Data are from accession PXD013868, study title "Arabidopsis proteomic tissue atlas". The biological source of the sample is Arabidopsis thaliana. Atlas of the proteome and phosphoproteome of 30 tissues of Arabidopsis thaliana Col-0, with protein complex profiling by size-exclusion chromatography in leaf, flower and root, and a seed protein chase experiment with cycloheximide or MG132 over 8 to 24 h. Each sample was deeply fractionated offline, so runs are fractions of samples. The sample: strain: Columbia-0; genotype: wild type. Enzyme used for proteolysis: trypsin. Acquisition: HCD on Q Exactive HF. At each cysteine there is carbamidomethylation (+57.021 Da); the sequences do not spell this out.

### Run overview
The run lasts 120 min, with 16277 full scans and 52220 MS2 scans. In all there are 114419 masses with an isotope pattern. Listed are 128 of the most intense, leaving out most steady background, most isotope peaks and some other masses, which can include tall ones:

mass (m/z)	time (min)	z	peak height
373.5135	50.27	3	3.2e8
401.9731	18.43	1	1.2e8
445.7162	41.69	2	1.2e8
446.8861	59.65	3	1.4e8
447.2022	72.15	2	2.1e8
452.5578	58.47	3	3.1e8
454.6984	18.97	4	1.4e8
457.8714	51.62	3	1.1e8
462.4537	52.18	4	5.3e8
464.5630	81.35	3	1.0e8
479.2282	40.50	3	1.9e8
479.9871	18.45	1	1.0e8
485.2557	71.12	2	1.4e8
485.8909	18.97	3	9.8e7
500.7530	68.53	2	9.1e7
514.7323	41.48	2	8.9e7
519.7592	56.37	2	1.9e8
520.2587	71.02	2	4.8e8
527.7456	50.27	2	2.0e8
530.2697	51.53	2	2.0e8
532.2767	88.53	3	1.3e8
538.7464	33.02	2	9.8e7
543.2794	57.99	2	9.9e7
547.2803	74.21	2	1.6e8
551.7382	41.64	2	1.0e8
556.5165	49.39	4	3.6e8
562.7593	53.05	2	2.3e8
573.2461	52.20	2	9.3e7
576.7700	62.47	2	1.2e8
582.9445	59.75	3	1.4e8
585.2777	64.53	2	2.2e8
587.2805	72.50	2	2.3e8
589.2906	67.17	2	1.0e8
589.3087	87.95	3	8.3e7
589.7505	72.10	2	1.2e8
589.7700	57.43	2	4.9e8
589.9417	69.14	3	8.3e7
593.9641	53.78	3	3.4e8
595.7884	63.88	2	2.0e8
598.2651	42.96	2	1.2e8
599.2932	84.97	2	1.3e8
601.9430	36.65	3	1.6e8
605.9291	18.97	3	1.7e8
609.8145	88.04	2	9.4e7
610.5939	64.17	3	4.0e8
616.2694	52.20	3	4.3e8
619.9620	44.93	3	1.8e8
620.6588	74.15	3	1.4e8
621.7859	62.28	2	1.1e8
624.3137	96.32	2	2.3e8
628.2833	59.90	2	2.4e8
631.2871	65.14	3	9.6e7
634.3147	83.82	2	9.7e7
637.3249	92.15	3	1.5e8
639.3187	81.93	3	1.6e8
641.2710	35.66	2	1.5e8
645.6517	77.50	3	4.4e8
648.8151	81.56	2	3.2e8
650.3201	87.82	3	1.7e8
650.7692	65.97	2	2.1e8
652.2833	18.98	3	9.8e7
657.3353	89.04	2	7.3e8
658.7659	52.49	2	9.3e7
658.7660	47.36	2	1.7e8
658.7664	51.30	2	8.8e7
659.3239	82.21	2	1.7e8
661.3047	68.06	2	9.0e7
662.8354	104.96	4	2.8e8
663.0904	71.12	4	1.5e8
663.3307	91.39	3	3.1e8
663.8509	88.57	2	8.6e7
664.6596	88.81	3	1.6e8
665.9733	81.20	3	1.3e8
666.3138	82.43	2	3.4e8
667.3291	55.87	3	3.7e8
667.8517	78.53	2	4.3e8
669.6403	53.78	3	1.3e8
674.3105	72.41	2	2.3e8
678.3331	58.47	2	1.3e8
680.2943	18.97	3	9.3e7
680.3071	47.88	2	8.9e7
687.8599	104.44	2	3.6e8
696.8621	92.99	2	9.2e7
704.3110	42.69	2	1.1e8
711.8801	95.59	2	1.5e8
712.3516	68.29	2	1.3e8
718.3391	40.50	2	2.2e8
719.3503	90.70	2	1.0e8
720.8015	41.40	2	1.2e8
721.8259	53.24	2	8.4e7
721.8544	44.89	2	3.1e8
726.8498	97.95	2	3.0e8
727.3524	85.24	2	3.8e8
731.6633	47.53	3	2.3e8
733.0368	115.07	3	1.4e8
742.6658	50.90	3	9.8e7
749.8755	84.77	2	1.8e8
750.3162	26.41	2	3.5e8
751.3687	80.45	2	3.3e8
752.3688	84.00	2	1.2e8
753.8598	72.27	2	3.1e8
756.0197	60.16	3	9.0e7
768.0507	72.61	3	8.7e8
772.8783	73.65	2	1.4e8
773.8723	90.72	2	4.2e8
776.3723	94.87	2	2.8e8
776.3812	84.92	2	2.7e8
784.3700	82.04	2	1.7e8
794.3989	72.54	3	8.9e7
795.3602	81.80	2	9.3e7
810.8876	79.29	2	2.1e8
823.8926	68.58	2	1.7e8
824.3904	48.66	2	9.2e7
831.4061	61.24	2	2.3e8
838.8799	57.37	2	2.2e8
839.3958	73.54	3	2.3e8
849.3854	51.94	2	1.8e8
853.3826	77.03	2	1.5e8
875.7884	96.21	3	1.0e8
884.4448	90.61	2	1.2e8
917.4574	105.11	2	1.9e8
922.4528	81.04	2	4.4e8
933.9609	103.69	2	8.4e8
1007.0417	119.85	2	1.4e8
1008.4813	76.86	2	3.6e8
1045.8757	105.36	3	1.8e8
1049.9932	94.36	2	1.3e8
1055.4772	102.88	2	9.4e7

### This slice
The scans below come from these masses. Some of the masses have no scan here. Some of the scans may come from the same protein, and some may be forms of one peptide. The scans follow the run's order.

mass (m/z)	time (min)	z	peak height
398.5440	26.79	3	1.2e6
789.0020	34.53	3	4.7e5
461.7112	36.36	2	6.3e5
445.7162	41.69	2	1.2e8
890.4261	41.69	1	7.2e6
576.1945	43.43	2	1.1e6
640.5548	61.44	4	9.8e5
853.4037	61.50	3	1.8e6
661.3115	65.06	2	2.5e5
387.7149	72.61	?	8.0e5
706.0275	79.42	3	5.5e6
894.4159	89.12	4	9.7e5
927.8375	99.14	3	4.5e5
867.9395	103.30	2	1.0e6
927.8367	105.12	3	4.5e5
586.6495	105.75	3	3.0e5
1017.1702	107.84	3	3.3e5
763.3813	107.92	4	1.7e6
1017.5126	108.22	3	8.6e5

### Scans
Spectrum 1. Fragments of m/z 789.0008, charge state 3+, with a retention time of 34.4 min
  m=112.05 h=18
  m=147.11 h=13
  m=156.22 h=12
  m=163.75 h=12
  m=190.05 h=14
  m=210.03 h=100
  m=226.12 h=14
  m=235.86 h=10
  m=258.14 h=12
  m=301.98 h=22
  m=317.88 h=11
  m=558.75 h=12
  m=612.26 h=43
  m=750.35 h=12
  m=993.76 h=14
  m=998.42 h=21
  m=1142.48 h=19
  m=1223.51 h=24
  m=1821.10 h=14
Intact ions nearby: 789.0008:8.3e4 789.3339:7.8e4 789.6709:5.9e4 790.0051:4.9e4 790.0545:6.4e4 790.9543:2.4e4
Explained peaks: 612.26 y10++; 1223.51 y10; 998.42 y8; 1142.48 b9; 190.05 b1; 147.11 y1; 258.14 y2-NH3
Proposed peptide: [Acetyl]-M[Oxidation]EHNKVDTEPQDSYDDQQK
How sure: tentative

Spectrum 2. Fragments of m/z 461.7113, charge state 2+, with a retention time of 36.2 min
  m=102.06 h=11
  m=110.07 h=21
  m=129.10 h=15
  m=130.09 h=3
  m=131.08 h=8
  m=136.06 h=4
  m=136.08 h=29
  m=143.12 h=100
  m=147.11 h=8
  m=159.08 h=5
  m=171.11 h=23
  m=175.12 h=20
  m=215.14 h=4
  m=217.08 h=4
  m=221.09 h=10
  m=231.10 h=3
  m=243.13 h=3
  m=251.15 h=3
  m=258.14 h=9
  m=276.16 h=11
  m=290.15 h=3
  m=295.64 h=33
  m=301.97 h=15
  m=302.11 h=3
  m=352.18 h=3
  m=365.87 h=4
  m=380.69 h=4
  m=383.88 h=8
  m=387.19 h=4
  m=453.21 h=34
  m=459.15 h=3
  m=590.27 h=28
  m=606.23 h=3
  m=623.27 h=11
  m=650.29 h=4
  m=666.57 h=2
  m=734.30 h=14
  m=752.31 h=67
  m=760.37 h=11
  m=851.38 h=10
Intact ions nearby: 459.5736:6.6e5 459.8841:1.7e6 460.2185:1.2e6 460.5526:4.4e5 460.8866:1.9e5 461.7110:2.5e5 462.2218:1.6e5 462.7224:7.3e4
Explained peaks: 143.12 a2; 752.31 y5; 171.11 b2; 129.10 y1-H2O; 734.30 y5-H2O; 102.06 immonium E; 276.16 y2; 623.27 y4; 851.38 y6; 258.14 y2-H2O; 147.11 y1; 387.19 y3-H2O; 130.09 y1-NH3
Proposed peptide: AVEW[Dioxidation]EEK
How sure: good

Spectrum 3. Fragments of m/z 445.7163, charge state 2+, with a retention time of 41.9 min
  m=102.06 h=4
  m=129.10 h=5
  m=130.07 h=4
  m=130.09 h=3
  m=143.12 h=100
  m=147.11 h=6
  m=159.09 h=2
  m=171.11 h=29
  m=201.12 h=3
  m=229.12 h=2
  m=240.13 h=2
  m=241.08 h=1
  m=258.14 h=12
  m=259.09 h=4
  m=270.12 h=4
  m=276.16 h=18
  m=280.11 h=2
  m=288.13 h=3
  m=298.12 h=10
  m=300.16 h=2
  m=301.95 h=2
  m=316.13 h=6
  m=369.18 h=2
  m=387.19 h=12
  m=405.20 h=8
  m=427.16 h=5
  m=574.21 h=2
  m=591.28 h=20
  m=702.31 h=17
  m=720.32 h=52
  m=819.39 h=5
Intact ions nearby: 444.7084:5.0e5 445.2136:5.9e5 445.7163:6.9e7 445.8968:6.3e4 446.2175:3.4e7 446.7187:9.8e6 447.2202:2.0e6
Compared with scan 2, the neutral mass is about 31.99 Da lighter. The peaks in common include that scan's b2, y1 and y2. Moved by the same mass: scan 2's y4 to 591.28, y5 to 720.32, y6 to 819.39.
Explained peaks: 143.12 a2; 720.32 y5; 171.11 b2; 591.28 y4; 276.16 y2; 702.31 y5-H2O; 258.14 y2-H2O; 387.19 y3-H2O; 298.12 int(EW-H2O); 405.20 y3; 147.11 y1; 316.13 int(EW); 819.39 y6; 129.10 y1-H2O; 102.06 immonium E; 259.09 int(EE); 201.12 int(VE-CO); 288.13 int(EW-CO); 130.09 y1-NH3; 229.12 int(VE); 574.21 int(EWEE); 300.16 b3; 159.09 immonium W; 241.08 int(EE-H2O)
Proposed peptide: AVEWEEK
How sure: firm

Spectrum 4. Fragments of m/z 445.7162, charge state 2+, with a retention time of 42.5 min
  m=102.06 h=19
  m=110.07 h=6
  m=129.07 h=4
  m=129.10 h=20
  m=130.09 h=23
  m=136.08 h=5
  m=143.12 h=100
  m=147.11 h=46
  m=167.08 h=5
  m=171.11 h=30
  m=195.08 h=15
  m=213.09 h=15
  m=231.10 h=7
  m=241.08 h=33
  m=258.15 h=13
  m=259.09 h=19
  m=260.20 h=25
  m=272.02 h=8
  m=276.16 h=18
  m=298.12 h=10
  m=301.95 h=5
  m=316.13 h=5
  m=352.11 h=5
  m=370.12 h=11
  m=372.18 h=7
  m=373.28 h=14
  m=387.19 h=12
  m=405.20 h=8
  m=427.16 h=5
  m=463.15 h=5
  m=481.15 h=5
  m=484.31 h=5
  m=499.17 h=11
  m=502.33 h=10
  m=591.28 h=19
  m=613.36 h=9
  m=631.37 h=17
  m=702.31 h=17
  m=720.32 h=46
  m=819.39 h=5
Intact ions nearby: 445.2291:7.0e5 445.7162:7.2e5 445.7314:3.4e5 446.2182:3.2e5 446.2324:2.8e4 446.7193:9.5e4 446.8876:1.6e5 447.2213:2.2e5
The same precursor as scan 3. Shared peaks include scan 3's b2, y1, y2, y3, y4, y5 and y6.
Explained peaks: 143.12 a2; 147.11 y1; 720.32 y5; 241.08 int(EE-H2O); 171.11 b2; 130.09 y1-NH3; 129.10 y1-H2O; 102.06 immonium E; 259.09 int(EE); 591.28 y4; 276.16 y2; 702.31 y5-H2O; 258.15 y2-H2O; 387.19 y3-H2O; 298.12 int(EW-H2O); 405.20 y3; 231.10 int(EE-CO); 316.13 int(EW); 819.39 y6
Proposed peptide: AVEWEEK
How sure: firm

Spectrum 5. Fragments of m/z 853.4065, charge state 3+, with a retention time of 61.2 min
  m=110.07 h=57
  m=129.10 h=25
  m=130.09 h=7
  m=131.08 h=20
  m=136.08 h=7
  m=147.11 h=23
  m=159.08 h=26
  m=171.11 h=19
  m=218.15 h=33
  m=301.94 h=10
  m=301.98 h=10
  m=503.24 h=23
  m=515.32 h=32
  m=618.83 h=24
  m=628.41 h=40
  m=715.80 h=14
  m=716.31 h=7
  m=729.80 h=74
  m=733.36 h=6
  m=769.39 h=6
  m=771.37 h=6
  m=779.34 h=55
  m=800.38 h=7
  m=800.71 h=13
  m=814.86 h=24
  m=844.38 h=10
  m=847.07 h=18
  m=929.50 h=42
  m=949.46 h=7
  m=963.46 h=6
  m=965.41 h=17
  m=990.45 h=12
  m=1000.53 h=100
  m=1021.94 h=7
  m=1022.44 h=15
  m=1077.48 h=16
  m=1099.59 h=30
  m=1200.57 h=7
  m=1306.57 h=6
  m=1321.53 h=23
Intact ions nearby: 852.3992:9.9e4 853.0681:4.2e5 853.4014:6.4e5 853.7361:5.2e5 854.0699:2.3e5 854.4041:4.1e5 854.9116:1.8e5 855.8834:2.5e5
Explained peaks: 1000.53 y10; 729.80 b14++; 110.07 immonium H; 779.34 b15++; 929.50 y9; 628.41 y6; 218.15 y2; 515.32 y5; 1099.59 y11; 159.08 b2; 129.10 y1-H2O; 618.83 y12++; 814.86 b16++; 147.11 y1; 1321.53 b13; 131.08 a2; 171.11 int(VA); 847.07 precursor-H2O+++; 965.41 b19++; 1022.44 b20++ M+1; 800.71 y23+++ M+1; 130.09 y1-NH3; 1021.94 b20++; 800.38 y23+++; 771.37 y22+++; 769.39 y15++
Proposed peptide: SASDSGKEEEATEHVAGEDLPSLAK selected as M+1
How sure: good

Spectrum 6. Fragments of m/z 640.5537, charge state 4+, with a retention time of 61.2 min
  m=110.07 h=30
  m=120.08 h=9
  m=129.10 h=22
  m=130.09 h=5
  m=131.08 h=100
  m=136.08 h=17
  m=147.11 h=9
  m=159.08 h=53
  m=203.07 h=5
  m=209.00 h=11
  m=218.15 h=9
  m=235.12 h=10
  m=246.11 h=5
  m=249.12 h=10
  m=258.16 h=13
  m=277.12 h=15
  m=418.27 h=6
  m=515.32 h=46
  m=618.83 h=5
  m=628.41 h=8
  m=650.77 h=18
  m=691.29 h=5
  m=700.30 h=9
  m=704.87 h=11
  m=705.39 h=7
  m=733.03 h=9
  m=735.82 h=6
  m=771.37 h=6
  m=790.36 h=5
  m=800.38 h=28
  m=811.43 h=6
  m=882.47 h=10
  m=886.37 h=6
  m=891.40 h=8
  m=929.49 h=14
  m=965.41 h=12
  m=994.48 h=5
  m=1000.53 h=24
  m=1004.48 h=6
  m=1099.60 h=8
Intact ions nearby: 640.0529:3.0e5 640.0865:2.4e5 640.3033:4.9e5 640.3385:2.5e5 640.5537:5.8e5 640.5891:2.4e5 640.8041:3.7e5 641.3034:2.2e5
Explained peaks: 131.08 a2; 159.08 b2; 515.32 y5; 110.07 immonium H; 800.38 y23+++; 1000.53 y10; 129.10 y1-H2O; 929.49 y9; 258.16 y5++; 965.41 b19++; 218.15 y2; 147.11 y1; 733.03 y21+++; 1099.60 y11; 628.41 y6; 418.27 y4; 771.37 y22+++; 203.07 int(SD); 618.83 y12++; 130.09 y1-NH3; 246.11 b3
Proposed peptide: SASDSGKEEEATEHVAGEDLPSLAK selected as M+2
How sure: firm

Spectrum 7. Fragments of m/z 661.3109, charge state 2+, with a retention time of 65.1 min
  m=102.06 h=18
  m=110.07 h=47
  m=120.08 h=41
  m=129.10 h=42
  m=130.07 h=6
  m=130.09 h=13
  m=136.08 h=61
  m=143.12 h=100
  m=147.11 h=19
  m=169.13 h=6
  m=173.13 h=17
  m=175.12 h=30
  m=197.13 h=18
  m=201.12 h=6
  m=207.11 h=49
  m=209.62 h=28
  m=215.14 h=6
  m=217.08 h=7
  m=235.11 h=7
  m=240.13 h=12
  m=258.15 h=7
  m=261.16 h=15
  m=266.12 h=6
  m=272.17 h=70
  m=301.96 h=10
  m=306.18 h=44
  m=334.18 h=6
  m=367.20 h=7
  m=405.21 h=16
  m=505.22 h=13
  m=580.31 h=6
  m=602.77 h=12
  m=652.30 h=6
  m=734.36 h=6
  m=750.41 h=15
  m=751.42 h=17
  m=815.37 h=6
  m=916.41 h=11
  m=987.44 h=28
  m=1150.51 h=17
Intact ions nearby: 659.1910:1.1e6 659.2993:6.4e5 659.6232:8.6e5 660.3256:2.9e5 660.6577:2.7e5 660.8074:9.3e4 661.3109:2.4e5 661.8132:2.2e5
Explained peaks: nothing assigned
Proposed peptide: no reliable match

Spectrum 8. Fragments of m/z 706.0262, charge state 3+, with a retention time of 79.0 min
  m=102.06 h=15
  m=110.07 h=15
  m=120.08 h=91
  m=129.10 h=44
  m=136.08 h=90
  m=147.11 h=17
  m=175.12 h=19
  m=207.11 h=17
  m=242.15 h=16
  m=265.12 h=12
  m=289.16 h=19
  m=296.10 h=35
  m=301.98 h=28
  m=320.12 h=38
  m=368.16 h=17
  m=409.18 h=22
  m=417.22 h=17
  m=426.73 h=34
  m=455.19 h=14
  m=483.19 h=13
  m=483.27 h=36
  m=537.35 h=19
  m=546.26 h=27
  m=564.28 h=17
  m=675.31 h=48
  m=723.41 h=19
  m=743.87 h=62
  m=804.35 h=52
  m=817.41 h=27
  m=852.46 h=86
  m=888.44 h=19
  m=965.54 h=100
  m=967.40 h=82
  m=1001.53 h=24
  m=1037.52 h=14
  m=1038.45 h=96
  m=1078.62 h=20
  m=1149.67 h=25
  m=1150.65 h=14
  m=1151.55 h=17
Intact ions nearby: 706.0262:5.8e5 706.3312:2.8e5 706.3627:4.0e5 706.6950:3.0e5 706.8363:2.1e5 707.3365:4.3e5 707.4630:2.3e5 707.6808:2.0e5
Explained peaks: 965.54 b9; 1038.45 y8; 120.08 b2-NH3++; 136.08 immonium Y; 852.46 b8; 967.40 y7; 804.35 y6; 675.31 y5; 483.27 b9++; 426.73 b8++; 546.26 y4; 1149.67 b11; 1078.62 b10; 175.12 y1; 723.41 b7; 289.16 y2; 537.35 b5; 417.22 y3; 242.15 int(LAG); 102.06 immonium E; 265.12 y4-NH3++
Proposed peptide: RVPLAGEELIAYEEEQNR
How sure: firm

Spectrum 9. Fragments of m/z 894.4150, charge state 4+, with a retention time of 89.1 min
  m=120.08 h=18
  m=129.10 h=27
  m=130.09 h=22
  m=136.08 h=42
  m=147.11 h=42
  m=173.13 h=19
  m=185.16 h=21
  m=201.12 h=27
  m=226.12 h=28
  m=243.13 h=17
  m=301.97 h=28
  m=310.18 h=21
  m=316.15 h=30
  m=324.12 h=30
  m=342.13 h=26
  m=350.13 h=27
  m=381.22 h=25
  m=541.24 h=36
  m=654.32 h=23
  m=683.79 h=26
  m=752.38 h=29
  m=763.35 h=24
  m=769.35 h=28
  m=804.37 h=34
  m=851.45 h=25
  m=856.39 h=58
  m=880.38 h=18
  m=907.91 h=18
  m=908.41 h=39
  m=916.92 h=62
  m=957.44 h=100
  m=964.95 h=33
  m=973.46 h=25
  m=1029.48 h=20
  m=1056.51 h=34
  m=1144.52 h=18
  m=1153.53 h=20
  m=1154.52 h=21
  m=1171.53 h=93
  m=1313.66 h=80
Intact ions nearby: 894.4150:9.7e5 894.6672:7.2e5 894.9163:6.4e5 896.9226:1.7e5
Explained peaks: 957.44 y8; 1171.53 y10; 916.92 b15++; 856.39 y7; 147.11 y1; 136.08 immonium Y; 908.41 b15-NH3++; 541.24 y4; 1056.51 y9; 804.37 b13++; 964.95 b16-NH3++; 316.15 int(TVD); 226.12 int(PQ); 769.35 y6; 129.10 y1-H2O; 201.12 int(TV); 973.46 b16++; 381.22 y3; 654.32 y5; 130.09 y1-NH3; 1154.52 y10-H2O M+1; 310.18 y2; 1029.48 b17-NH3++; 1153.53 y10-H2O; 173.13 int(TV-CO); 1144.52 b19-NH3++; 907.91 b15-H2O++; 243.13 int(IE)
Proposed peptide: QHCLNNICPHVYAPQIEETVDVTSDLCAYK
How sure: good

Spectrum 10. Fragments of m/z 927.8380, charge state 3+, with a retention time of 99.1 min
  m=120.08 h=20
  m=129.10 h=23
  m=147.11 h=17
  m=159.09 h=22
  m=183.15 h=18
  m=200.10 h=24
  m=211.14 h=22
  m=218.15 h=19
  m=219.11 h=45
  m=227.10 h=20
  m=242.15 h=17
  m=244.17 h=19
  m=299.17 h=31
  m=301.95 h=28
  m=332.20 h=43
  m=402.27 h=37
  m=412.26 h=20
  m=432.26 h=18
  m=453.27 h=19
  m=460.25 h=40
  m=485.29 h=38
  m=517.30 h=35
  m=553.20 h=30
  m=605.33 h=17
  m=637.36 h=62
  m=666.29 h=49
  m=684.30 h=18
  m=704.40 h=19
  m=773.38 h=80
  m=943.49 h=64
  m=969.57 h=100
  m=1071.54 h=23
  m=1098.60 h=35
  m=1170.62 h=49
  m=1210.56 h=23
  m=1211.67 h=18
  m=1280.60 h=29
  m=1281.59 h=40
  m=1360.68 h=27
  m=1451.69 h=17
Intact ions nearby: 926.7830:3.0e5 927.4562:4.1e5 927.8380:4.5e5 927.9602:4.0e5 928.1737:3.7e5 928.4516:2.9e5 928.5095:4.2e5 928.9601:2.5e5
Explained peaks: 969.57 y9; 485.29 y9++; 402.27 y4; 517.30 y5; 1098.60 y10; 299.17 int(IQG); 1360.68 b12; 129.10 y1-H2O; 412.26 int(VVVN); 704.40 b6; 453.27 int(EPLI); 1211.67 y11; 147.11 y1; 605.33 b5
Proposed peptide: KYDVVVNIQGDEPLIEPEIIDGVVK
How sure: good

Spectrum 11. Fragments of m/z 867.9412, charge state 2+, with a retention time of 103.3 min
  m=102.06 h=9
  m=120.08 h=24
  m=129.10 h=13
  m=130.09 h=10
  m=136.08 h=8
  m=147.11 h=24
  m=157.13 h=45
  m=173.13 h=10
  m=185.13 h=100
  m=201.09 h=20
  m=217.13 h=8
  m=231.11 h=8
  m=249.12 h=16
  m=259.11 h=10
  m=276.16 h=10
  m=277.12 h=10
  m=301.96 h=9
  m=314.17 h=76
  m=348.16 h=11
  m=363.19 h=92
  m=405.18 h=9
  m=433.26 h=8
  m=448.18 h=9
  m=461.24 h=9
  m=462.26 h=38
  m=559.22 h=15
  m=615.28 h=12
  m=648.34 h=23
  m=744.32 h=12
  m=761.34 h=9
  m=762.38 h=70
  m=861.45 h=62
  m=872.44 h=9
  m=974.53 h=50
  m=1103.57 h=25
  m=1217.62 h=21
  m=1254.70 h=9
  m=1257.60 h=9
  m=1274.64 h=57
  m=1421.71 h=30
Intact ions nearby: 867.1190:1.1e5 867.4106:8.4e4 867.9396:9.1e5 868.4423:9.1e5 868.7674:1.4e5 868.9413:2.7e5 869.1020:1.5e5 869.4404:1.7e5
Explained peaks: 185.13 b2; 363.19 y3; 314.17 b3; 762.38 y6; 861.45 y7; 1274.64 y11; 974.53 y8; 157.13 a2; 462.26 y4; 1421.71 y12; 1103.57 y9; 120.08 immonium F; 147.11 y1; 1217.62 y10; 201.09 int(AE); 249.12 int(EF-CO); 129.10 y1-H2O; 744.32 b7-NH3; 615.28 b6-NH3; 348.16 int(AEF); 130.09 y1-NH3; 259.11 int(EF-H2O); 277.12 int(EF); 276.16 y2; 405.18 int(AEFG); 1257.60 y11-NH3; 761.34 b7; 461.24 b4; 102.06 immonium E; 448.18 int(EFGN)
Proposed peptide: IAEFGNELVNWVSEK
How sure: firm

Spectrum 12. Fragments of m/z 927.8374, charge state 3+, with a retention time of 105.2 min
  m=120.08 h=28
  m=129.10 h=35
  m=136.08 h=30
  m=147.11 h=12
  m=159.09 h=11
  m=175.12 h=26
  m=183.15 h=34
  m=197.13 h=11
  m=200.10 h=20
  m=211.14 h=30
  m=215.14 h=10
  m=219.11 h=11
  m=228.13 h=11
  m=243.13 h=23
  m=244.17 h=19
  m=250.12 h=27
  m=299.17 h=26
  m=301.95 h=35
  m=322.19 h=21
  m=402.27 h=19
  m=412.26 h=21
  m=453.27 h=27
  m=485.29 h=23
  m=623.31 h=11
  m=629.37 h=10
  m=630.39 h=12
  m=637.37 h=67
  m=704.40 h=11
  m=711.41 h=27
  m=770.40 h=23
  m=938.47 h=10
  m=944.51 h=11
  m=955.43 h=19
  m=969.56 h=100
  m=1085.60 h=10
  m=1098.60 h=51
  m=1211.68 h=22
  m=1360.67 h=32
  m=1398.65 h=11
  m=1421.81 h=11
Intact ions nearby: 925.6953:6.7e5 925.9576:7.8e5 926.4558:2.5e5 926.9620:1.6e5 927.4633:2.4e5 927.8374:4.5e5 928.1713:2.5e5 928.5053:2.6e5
The same precursor as scan 10, but 6 min later. The peaks in common include scan 10's b6, b12, y1, y4, y9, y9++, y10 and y11.
Explained peaks: 969.56 y9; 1098.60 y10; 129.10 y1-H2O; 1360.67 b12; 136.08 immonium Y; 711.41 y13++; 453.27 int(EPLI); 299.17 int(IQG); 485.29 y9++; 1211.68 y11; 412.26 int(VVVN); 402.27 y4; 147.11 y1; 630.39 y6; 704.40 b6; 1421.81 y13
Proposed peptide: KYDVVVNIQGDEPLIEPEIIDGVVK
How sure: good

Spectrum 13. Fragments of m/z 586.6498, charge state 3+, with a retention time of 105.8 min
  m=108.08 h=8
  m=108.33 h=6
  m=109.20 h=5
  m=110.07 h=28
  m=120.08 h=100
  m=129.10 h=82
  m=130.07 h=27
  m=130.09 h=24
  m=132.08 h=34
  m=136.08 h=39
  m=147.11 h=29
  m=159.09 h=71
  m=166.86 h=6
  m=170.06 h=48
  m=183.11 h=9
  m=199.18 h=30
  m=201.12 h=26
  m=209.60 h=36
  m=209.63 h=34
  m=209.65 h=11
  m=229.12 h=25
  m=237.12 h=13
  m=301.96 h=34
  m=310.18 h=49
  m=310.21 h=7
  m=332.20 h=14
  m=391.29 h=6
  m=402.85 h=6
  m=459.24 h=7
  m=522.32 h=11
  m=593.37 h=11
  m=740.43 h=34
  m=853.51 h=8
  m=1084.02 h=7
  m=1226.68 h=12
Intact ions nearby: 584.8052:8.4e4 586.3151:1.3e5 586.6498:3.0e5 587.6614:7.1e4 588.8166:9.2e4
Explained peaks: 120.08 immonium F; 129.10 y1-H2O; 159.09 immonium W; 310.18 y2; 136.08 immonium Y; 740.43 y6; 147.11 y1; 130.09 y1-NH3; 332.20 int(IFA); 1226.68 y10; 593.37 y5; 522.32 y4; 853.51 y7
Proposed peptide: WSEKPEFIFALVYK selected as M+1
How sure: firm

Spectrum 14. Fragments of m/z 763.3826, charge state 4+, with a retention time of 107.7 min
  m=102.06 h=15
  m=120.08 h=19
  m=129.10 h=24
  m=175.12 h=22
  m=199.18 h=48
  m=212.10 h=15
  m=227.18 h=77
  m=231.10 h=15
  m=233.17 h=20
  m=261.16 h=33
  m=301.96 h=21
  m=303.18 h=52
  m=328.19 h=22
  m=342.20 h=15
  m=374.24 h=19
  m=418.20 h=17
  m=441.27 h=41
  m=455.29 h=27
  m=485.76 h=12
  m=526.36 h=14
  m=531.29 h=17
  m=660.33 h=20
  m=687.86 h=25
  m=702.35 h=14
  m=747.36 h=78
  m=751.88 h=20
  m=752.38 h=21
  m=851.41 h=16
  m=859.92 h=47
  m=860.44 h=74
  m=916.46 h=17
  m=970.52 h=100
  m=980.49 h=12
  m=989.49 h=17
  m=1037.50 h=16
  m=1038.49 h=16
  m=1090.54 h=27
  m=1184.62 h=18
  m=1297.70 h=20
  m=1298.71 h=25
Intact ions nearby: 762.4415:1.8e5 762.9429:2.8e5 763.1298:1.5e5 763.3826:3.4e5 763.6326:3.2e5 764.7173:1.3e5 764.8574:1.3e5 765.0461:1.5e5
Explained peaks: 747.36 y6; 860.44 y7; 303.18 y2; 859.92 b16++; 1090.54 y9; 175.12 y1; 752.38 b14++ M+1; 660.33 y5; 751.88 b14++; 120.08 immonium F; 531.29 y4; 916.46 b17++; 989.49 y8; 418.20 y3; 851.41 b16-NH3++; 231.10 int(TE); 102.06 immonium E; 702.35 b13++; 980.49 b18++
Proposed peptide: FKESTDLSHSTGLVSELQTEISELDQR selected as M+1
How sure: firm

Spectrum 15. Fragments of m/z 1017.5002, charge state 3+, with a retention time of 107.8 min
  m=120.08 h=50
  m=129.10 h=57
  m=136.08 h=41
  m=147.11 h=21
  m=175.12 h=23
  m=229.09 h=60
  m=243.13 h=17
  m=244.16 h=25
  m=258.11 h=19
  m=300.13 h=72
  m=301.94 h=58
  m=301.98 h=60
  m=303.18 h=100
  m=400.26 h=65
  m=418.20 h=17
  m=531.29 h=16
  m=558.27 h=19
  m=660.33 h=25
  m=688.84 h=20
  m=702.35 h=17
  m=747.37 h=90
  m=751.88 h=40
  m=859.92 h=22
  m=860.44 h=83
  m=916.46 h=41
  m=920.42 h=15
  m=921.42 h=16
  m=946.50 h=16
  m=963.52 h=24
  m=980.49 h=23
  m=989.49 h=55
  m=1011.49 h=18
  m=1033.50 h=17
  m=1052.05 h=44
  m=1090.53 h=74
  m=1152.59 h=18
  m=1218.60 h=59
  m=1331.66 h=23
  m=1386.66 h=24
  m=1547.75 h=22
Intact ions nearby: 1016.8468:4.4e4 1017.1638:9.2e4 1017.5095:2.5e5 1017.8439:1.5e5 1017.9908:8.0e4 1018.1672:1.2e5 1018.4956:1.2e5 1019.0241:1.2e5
Explained peaks: 303.18 y2; 747.37 y6; 860.44 y7; 1090.53 y9; 1218.60 y10; 989.49 y8; 120.08 immonium F; 916.46 b17++; 751.88 b14++; 660.33 y5; 1386.66 b13-NH3; 1331.66 y11; 175.12 y1; 980.49 b18++; 859.92 b16++; 1547.75 y13; 1011.49 precursor-NH3+++; 243.13 int(EL); 702.35 b13++; 418.20 y3; 531.29 y4
Proposed peptide: FKESTDLSHSTGLVSELQTEISELDQR selected as M+1
How sure: firm

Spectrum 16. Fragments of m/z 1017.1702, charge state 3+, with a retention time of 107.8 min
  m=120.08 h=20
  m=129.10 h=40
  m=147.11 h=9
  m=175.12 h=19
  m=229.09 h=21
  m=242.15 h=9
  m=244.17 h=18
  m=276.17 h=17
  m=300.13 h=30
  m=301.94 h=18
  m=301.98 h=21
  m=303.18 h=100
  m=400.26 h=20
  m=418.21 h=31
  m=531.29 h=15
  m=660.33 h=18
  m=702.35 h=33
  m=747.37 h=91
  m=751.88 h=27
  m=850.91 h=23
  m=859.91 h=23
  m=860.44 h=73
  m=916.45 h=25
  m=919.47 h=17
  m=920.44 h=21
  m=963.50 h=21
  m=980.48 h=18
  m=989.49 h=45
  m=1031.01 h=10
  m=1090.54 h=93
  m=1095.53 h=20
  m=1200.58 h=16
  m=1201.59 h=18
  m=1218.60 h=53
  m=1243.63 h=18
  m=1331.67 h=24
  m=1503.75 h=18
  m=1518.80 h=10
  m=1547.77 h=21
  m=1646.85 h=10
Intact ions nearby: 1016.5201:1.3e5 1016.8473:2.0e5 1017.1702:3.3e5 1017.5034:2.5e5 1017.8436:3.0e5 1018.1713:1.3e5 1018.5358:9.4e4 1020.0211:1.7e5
Explained peaks: 303.18 y2; 1090.54 y9; 747.37 y6; 860.44 y7; 1218.60 y10; 989.49 y8; 702.35 b13++; 418.21 y3; 751.88 b14++; 916.45 b17++; 1331.67 y11; 850.91 b16-H2O++; 859.91 b16++; 1547.77 y13; 120.08 immonium F; 1095.53 b20++; 175.12 y1; 1201.59 y10-NH3; 660.33 y5; 980.48 b18++; 276.17 b2; 1200.58 y10-H2O; 531.29 y4; 1031.01 b19++; 1646.85 y14; 242.15 int(LQ)
Proposed peptide: FKESTDLSHSTGLVSELQTEISELDQR
How sure: firm

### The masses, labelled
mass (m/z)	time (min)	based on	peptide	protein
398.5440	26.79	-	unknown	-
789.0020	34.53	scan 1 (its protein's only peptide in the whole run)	[Acetyl]-M[Oxidation]EHNKVDTEPQDSYDDQQK (uncertain)	NPF5.7, if the peptide is right (rests on one peptide)
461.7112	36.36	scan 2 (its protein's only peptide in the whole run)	AVEW[Dioxidation]EEK	CYTC-1 (rests on one peptide)
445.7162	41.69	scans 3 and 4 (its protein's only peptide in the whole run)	AVEWEEK	CYTC-1 (rests on one peptide)
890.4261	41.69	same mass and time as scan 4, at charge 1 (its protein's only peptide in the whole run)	AVEWEEK	CYTC-1 (rests on one peptide)
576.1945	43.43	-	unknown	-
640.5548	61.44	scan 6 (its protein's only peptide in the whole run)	SASDSGKEEEATEHVAGEDLPSLAK selected as M+2	MAG2 (rests on one peptide)
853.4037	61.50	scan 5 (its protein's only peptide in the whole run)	SASDSGKEEEATEHVAGEDLPSLAK selected as M+1	MAG2 (rests on one peptide)
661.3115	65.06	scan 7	unknown	-
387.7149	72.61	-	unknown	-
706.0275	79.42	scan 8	RVPLAGEELIAYEEEQNR	CPSF100
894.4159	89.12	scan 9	QHCLNNICPHVYAPQIEETVDVTSDLCAYK	CPSF100
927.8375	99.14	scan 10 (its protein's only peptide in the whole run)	KYDVVVNIQGDEPLIEPEIIDGVVK	KDSB (rests on one peptide)
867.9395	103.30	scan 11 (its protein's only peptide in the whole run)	IAEFGNELVNWVSEK	Alpha/beta-Hydrolases superfamily protein (A0A178VZN4) (rests on one peptide)
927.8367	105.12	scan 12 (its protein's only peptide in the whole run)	KYDVVVNIQGDEPLIEPEIIDGVVK	KDSB (rests on one peptide)
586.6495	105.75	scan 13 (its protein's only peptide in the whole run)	WSEKPEFIFALVYK selected as M+1	MAG2 (rests on one peptide)
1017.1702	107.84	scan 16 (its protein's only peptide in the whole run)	FKESTDLSHSTGLVSELQTEISELDQR	MAG2 (rests on one peptide)
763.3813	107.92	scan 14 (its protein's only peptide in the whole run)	FKESTDLSHSTGLVSELQTEISELDQR selected as M+1	MAG2 (rests on one peptide)
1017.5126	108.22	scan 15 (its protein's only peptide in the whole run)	FKESTDLSHSTGLVSELQTEISELDQR selected as M+1	MAG2 (rests on one peptide)

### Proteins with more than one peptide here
- Scans 5, 6, 13, 14, 15 and 16: 3 peptides of RINT1-like protein MAG2 (MAG2, Q9STU3). These scans cover residues 25-51, 96-120 and 319-332 of its 795 residues.
- Scans 8 and 9: 2 peptides of Cleavage and polyadenylation specificity factor subunit 2 (CPSF100, Q9LKF9). These scans cover residues 382-399 and 580-609 of its 739 residues.